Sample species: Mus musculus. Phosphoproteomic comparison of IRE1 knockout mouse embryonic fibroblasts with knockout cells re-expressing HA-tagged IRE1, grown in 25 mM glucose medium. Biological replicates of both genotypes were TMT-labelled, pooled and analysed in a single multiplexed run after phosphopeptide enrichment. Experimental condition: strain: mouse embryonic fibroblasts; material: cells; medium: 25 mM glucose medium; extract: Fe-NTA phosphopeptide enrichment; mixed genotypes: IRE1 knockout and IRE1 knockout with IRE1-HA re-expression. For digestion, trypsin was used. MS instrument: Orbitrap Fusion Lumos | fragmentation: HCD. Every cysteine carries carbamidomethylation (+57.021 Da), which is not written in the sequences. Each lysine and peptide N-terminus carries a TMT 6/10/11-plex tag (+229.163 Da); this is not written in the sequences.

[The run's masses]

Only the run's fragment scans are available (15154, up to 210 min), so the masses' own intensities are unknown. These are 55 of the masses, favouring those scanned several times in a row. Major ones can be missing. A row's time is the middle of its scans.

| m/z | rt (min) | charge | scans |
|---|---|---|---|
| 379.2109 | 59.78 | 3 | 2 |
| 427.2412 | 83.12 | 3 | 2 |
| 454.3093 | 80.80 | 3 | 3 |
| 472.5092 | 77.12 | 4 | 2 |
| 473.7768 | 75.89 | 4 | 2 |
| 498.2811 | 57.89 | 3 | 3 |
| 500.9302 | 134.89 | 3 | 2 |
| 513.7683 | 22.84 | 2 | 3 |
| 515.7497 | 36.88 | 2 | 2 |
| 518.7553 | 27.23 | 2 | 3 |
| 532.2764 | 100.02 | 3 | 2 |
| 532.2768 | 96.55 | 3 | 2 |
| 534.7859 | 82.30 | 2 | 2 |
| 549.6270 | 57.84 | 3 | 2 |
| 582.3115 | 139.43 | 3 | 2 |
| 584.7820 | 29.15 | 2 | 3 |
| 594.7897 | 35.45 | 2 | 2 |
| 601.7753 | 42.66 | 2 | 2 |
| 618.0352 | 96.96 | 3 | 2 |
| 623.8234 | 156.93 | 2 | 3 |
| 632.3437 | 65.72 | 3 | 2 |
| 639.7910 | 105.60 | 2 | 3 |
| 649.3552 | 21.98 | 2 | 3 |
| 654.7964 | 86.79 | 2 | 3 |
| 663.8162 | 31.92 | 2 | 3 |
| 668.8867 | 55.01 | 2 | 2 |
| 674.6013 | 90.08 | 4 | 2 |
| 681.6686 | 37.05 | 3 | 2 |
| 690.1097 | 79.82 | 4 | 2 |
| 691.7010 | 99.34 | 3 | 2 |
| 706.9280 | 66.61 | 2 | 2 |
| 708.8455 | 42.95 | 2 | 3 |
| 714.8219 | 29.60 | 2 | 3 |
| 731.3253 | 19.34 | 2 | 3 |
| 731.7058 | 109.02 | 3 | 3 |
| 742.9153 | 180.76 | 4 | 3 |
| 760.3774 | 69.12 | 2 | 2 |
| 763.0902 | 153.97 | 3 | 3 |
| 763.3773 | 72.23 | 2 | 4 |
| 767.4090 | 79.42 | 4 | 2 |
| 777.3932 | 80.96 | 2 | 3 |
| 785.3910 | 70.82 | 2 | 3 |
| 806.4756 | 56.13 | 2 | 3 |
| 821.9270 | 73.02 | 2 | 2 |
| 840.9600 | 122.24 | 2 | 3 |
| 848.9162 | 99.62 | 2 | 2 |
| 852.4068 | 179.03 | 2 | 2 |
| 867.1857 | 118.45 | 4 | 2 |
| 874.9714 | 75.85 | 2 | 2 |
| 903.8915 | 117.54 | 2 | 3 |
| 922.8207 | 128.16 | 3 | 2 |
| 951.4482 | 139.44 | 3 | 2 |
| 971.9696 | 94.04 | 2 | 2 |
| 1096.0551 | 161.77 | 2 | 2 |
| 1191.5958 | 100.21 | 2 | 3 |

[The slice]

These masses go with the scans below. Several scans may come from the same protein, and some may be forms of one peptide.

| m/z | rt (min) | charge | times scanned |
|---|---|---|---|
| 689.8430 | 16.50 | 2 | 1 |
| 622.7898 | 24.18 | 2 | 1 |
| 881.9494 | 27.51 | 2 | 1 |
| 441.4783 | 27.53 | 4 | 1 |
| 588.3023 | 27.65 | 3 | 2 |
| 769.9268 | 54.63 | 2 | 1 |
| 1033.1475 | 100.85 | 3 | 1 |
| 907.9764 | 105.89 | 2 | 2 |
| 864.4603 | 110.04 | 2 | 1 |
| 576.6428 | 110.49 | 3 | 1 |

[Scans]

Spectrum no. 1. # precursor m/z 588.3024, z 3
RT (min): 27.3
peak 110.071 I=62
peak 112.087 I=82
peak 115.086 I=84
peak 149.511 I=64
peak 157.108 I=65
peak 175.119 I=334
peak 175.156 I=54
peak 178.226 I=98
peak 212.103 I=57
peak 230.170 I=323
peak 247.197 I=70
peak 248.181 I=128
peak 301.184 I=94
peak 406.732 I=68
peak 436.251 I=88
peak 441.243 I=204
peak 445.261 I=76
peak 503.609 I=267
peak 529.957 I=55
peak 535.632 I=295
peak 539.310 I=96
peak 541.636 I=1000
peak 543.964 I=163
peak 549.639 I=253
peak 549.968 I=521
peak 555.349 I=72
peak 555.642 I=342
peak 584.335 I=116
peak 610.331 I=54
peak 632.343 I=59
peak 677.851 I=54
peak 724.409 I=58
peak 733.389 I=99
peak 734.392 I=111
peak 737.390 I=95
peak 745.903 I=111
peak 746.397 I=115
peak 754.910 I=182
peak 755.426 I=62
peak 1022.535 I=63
What it could be:
- GTGRPNS[Phospho]PQRLDR (prob. 0.99)
Source protein: CD2 antigen cytoplasmic tail-binding protein 2 (Cd2bp2, Q9CWK3)
Fragment matches: prec-H3PO4³⁺ at 555.642 | y1 at 175.119 | intact tag at 230.170 | b7-H3PO4²⁺ at 441.243 | b4-NH3 at 584.335 | b12-H3PO4²⁺ at 745.903 | b4²⁺ at 301.184 | imm. R-NH3 at 112.087 | b3 at 445.261 | b6²⁺ at 406.732 | y1-H2O at 157.108 | internal-PQRLD at 610.331

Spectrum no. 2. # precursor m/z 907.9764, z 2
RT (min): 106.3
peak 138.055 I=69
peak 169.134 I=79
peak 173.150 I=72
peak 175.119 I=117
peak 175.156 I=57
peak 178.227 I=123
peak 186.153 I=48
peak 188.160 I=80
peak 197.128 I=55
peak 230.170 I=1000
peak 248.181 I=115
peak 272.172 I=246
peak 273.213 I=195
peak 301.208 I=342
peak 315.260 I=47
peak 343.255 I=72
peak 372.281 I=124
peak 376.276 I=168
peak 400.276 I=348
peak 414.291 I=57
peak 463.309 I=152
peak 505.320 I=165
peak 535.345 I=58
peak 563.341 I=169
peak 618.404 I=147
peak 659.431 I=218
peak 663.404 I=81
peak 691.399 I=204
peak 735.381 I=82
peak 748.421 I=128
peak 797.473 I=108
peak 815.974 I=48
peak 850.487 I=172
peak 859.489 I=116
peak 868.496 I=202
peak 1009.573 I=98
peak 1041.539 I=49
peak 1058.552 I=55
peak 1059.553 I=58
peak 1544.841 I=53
What it could be:
- AVYQGPGSS[Phospho]PVKS (prob. 0.85)
- AVYQGPGS[Phospho]SPVKS (prob. 0.15)
Same sequence; the site is what is uncertain.
Source protein: Catechol O-methyltransferase (Comt, O88587)
Fragment matches (top candidate): intact tag at 230.170 | b2 at 400.276 | b1 at 301.208 | y4 at 659.431 | b4 at 691.399 | a1 at 273.213 | b3 at 563.341 | y2 at 463.309 | b5 at 748.421 | a2 at 372.281 | a4 at 663.404 | a3 at 535.345 | b9-H3PO4 M+1 at 1059.553 | b9-H3PO4 at 1058.552

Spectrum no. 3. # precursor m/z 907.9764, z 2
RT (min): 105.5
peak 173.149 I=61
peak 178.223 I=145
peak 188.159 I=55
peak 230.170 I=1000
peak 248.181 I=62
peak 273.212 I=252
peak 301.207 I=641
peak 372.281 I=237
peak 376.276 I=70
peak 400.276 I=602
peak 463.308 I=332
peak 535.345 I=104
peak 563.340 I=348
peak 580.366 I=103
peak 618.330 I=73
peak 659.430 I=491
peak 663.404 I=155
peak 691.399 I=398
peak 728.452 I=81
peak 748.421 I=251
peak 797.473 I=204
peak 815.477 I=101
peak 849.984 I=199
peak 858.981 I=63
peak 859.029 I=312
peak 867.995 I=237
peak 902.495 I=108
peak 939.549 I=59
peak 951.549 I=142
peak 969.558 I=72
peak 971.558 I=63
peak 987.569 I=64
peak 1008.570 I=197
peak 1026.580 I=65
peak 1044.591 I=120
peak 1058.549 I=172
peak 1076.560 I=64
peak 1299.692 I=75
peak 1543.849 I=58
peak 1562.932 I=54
The same precursor as scan 2. The peaks in common include scan 2's b1, b2, b3, b4, b5, y2 and y4.
What it could be:
- AVYQGPGSS[Phospho]PVKS (prob. 0.90)
- AVYQGPGS[Phospho]SPVKS (prob. 0.05)
Same sequence; the site is what is uncertain.
Source protein: Catechol O-methyltransferase (Comt, O88587)
Fragment matches (top candidate): intact tag at 230.170 | b1 at 301.207 | b2 at 400.276 | y4 at 659.430 | b4 at 691.399 | b3 at 563.340 | y2 at 463.308 | a1 at 273.212 | b5 at 748.421 | a2 at 372.281 | b9-H3PO4 at 1058.549 | a4 at 663.404 | b7 at 902.495 | a3 at 535.345 | y6-H3PO4 at 815.477 | y5-H3PO4 at 728.452 | y8-H3PO4 at 969.558 | y9-H3PO4 at 1026.580

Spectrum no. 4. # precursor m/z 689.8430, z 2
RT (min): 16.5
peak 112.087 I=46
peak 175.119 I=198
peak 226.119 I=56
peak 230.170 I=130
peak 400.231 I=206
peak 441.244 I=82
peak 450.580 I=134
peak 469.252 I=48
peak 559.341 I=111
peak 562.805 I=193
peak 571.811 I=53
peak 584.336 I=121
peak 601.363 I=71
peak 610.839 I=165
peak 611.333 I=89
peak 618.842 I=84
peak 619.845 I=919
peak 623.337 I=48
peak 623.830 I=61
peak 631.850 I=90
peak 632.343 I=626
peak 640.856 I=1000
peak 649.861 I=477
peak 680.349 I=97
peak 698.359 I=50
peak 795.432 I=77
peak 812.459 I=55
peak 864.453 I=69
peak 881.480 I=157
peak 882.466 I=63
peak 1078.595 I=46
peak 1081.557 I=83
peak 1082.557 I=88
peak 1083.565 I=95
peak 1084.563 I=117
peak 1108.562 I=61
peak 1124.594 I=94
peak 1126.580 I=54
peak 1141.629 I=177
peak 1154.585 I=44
What it could be:
- GTGRPNS[Phospho]PQR (prob. 0.90)
Source protein: CD2 antigen cytoplasmic tail-binding protein 2 (Cd2bp2, Q9CWK3)
Fragment matches: prec-H3PO4²⁺ at 640.856 | y3 at 400.231 | y1 at 175.119 | b7-H3PO4 at 881.480 | intact tag at 230.170 | b4-NH3 at 584.336 | y6-H3PO4 at 680.349 | b7-H3PO4²⁺ at 441.244 | b6-NH3 at 795.432 | b4 at 601.363 | b6 at 812.459 | y4-H3PO4 at 469.252 | imm. R-NH3 at 112.087

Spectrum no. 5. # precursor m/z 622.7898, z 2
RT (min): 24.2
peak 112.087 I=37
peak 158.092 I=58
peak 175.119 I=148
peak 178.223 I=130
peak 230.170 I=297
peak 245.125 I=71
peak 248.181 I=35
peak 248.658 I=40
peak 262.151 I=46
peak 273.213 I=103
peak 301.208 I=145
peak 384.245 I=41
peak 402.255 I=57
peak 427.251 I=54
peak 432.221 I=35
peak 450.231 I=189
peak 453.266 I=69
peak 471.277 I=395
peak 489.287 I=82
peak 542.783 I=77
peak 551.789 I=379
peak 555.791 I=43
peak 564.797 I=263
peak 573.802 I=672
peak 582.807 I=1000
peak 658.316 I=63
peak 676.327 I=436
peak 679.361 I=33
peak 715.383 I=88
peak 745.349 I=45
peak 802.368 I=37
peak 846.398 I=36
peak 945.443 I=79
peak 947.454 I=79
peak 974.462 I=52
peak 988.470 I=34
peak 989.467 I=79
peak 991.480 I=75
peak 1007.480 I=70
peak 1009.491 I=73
What it could be:
- ATS[Phospho]PESTSR (prob. 0.95)
Source protein: Formin-binding protein 4 (Fnbp4, Q6ZQ03)
Fragment matches: prec-H3PO4²⁺ at 573.802 | y6 at 676.327 | b3-H3PO4 at 471.277 | intact tag at 230.170 | y4 at 450.231 | y1 at 175.119 | b1 at 301.208 | a1 at 273.213 | y2-NH3 at 245.125 | y6-H2O at 658.316 | y1-NH3 at 158.092 | b2 at 402.255 | y2 at 262.151 | y7-H3PO4 at 745.349 | b2-H2O at 384.245 | imm. R-NH3 at 112.087 | y8-H3PO4 at 846.398 | y4-H2O at 432.221

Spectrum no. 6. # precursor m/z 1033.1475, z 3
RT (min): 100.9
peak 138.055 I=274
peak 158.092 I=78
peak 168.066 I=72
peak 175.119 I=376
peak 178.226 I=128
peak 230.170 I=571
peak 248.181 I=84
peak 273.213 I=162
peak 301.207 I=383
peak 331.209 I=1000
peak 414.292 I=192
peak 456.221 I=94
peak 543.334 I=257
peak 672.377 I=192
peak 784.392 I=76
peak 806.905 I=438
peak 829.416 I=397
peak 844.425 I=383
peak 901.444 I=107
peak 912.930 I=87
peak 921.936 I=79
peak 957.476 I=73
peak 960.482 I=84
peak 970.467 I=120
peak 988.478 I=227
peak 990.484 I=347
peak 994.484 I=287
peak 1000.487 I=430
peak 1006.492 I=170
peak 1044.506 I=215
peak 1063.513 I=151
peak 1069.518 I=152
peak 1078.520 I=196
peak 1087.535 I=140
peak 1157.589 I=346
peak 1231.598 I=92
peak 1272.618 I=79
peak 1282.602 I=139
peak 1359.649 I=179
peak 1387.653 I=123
What it could be:
- ALEEGDGSVSGSS[Phospho]PRSDISQPASQDGVR (prob. 0.95)
Source protein: Formin-binding protein 4 (Fnbp4, Q6ZQ03)
Fragment matches: y3 at 331.209 | intact tag at 230.170 | y15²⁺ at 806.905 | prec-H3PO4³⁺ at 1000.487 | y8 at 829.416 | b6 at 844.425 | b1 at 301.207 | y1 at 175.119 | y11 at 1157.589 | b3 at 543.334 | b8 at 988.478 | y10 at 1044.506 | y22-H3PO4²⁺ at 1078.520 | b2 at 414.292 | b4 at 672.377 | y13 at 1359.649 | y20-H3PO4²⁺ at 1006.492 | a1 at 273.213 | b13-H3PO4 at 1387.653 | b8-H2O at 970.467 | b7 at 901.444 | internal-PRSD at 456.221 | b11 at 1231.598 | a8 at 960.482 | b17-H3PO4²⁺ at 921.936 | y12 at 1272.618 | y1-NH3 at 158.092 | y9 at 957.476

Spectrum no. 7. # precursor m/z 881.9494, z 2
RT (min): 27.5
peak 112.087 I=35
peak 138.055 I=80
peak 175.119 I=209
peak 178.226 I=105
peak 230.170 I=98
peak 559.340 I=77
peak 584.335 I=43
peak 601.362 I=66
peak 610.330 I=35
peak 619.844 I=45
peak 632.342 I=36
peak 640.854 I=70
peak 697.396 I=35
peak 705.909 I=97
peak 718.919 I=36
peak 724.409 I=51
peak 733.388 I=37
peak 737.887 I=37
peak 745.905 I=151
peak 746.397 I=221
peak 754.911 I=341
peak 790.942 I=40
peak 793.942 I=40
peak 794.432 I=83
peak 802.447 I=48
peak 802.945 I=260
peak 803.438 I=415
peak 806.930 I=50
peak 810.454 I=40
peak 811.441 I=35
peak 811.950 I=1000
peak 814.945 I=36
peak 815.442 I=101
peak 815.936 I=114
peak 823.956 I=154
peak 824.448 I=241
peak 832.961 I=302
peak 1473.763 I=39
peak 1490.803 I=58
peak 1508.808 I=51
What it could be:
- GTGRPNS[Phospho]PQRLDR (prob. 0.90)
Source protein: CD2 antigen cytoplasmic tail-binding protein 2 (Cd2bp2, Q9CWK3)
Fragment matches: prec-H3PO4²⁺ at 832.961 | y1 at 175.119 | b12-H3PO4²⁺ at 745.905 | intact tag at 230.170 | b6-H2O at 794.432 | y4 at 559.340 | b4 at 601.362 | b12-H3PO4 at 1490.803 | b4-NH3 at 584.335 | b11 at 1473.763 | internal-PQRLD at 610.330 | imm. R-NH3 at 112.087

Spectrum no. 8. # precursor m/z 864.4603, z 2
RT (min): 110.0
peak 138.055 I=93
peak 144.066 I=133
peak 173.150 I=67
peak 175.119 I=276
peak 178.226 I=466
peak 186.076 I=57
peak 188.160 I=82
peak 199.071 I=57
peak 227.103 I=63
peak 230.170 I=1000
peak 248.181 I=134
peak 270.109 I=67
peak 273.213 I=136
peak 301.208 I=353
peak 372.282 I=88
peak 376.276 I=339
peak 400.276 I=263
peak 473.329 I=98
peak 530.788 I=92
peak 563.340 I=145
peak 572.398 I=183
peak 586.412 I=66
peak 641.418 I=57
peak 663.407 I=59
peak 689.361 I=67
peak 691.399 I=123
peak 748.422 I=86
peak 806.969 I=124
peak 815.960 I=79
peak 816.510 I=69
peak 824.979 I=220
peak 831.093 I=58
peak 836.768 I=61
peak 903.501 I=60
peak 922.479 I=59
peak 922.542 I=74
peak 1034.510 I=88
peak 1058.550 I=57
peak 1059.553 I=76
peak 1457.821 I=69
Relative to scan 2, the neutral mass is about 87.03 Da lighter. Shared peaks include scan 2's b1, b2, b3, b4 and b5. Shifted by that mass: that scan's y2 to 376.276 (y1 here), y4 to 572.398 (y3 here).
What it could be:
- AVYQGPGSS[Phospho]PVK (prob. 0.90)
- AVYQGPGS[Phospho]SPVK (prob. 0.05)
Same sequence; the site is what is uncertain.
Source protein: Catechol O-methyltransferase (Comt, O88587)
Fragment matches (top candidate): intact tag at 230.170 | b1 at 301.208 | y1 at 376.276 | b2 at 400.276 | y3 at 572.398 | b3 at 563.340 | a1 at 273.213 | b4 at 691.399 | a2 at 372.282 | b5 at 748.422 | b9-H3PO4 M+1 at 1059.553 | a4 at 663.407 | b9-H3PO4 at 1058.550 | y4-H3PO4 at 641.418

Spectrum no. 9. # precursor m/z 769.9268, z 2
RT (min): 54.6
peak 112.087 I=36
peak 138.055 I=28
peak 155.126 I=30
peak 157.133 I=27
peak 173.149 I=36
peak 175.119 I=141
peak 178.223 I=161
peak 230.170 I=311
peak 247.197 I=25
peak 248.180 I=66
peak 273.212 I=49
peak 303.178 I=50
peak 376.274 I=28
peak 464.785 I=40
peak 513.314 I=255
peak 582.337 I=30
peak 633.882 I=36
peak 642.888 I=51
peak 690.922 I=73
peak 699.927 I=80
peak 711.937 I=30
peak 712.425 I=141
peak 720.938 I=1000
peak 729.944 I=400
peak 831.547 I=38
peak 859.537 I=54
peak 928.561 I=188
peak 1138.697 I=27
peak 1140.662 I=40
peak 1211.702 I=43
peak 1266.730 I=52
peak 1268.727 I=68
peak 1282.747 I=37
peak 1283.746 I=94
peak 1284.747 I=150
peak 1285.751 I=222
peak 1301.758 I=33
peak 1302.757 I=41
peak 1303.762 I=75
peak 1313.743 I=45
What it could be:
- ANSKS[Phospho]PLQR (prob. 0.99)
Source protein: CBY1-interacting BAR domain-containing protein 1 (Cibar1, Q8BP22)
Fragment matches: prec-H3PO4²⁺ at 720.938 | intact tag at 230.170 | y4 at 513.314 | b5-H3PO4 at 928.561 | y1 at 175.119 | b4 at 859.537 | y2 at 303.178 | a1 at 273.212 | b5-H3PO4²⁺ at 464.785 | y8-H3PO4 at 1140.662 | a4 at 831.547 | b8-H3PO4²⁺ at 633.882 | imm. R-NH3 at 112.087 | y5-H3PO4 at 582.337 | b7-H3PO4 at 1138.697

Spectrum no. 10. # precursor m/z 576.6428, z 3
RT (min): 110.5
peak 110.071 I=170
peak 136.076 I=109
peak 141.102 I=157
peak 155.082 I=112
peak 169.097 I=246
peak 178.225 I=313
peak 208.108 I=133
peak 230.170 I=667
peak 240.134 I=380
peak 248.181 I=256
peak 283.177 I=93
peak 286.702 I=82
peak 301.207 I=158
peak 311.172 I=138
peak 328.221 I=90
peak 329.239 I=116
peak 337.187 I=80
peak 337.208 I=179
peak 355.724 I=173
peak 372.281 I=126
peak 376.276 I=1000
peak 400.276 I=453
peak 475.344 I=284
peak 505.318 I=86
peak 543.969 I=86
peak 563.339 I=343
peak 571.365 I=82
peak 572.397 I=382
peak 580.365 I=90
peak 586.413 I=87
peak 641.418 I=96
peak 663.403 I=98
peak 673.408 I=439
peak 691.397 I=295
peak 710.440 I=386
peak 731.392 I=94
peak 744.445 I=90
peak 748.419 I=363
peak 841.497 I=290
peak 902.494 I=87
The same neutral mass as scan 8, in a different charge state and at about the same time. The peaks in common include that scan's b1, b2, b3, b4, b5, y1 and y3.
What it could be:
- AVYQGPGSS[Phospho]PVK (prob. 0.90)
- AVYQGPGS[Phospho]SPVK (prob. 0.05)
Same sequence; the site is what is uncertain.
Source protein: Catechol O-methyltransferase (Comt, O88587)
Fragment matches (top candidate): y1 at 376.276 | intact tag at 230.170 | b2 at 400.276 | y3 at 572.397 | b5 at 748.419 | b3 at 563.339 | b4 at 691.397 | y2 at 475.344 | b1 at 301.207 | a2 at 372.281 | internal-GP at 155.082 | imm. Y at 136.076 | a4 at 663.403 | y4-H3PO4 at 641.418 | b5-NH3 at 731.392 | b7 at 902.494 | y3²⁺ at 286.702

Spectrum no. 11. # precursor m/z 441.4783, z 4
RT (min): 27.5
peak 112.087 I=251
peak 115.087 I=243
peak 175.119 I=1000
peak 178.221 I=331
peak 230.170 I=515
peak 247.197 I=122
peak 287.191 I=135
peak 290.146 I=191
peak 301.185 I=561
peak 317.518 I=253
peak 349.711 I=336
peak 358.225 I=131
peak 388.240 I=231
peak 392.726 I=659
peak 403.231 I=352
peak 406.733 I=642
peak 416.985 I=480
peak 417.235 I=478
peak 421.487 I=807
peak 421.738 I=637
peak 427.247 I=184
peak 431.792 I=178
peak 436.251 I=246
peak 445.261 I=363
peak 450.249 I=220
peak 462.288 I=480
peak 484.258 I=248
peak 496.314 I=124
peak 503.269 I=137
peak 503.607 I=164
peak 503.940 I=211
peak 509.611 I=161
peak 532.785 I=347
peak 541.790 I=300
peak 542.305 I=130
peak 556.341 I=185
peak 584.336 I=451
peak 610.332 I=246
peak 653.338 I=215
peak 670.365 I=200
Same neutral mass as scan 1, at another charge and at about the same time. Shared peaks include scan 1's b3, b4²⁺, b6²⁺ and y1.
What it could be:
- GTGRPNS[Phospho]PQRLDR (prob. 0.99)
Source protein: CD2 antigen cytoplasmic tail-binding protein 2 (Cd2bp2, Q9CWK3)
Fragment matches: y1 at 175.119 | y6²⁺ at 392.726 | b6²⁺ at 406.733 | b4²⁺ at 301.185 | intact tag at 230.170 | prec-H3PO4⁴⁺ at 416.985 | prec-H3PO4⁴⁺ M+1 at 417.235 | b4-NH3 at 584.336 | b3 at 445.261 | y3 at 403.231 | y9-H3PO4²⁺ at 532.785 | b5²⁺ at 349.711 | imm. R-NH3 at 112.087 | y8-H3PO4²⁺ at 484.258 | internal-PQRLD at 610.332 | b2 at 388.240 | y5-NH3 at 670.365 | y2 at 290.146 | b3-H2O at 427.247 | b1 at 287.191 | y4-NH3 at 542.305

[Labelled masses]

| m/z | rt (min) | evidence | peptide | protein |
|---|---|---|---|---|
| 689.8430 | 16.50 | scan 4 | GTGRPNS[Phospho]PQR | Cd2bp2 |
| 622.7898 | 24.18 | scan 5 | ATS[Phospho]PESTSR | Fnbp4 |
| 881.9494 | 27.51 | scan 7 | GTGRPNS[Phospho]PQRLDR | Cd2bp2 |
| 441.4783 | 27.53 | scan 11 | GTGRPNS[Phospho]PQRLDR | Cd2bp2 |
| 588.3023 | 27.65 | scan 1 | GTGRPNS[Phospho]PQRLDR | Cd2bp2 |
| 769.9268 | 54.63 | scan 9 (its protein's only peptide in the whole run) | ANSKS[Phospho]PLQR | Cibar1 (rests on one peptide) |
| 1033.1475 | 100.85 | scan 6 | ALEEGDGSVSGSS[Phospho]PRSDISQPASQDGVR | Fnbp4 |
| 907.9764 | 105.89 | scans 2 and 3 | AVYQGPGSS[Phospho]PVKS (site uncertain) | Comt |
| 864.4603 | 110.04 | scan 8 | AVYQGPGSS[Phospho]PVK (site uncertain) | Comt |
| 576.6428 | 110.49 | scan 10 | AVYQGPGSS[Phospho]PVK (site uncertain) | Comt |

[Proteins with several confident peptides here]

- Scans 1, 4, 7 and 11: 2 peptides of CD2 antigen cytoplasmic tail-binding protein 2 (Cd2bp2, Q9CWK3). These scans cover residues 190-202 of its 342 residues.
- Scans 2, 3, 8 and 10: 2 peptides of Catechol O-methyltransferase (Comt, O88587). These scans cover residues 253-265 of its 265 residues.
- Scans 5 and 6: 2 peptides of Formin-binding protein 4 (Fnbp4, Q6ZQ03). These scans cover residues 428-455 and 470-478 of its 1031 residues.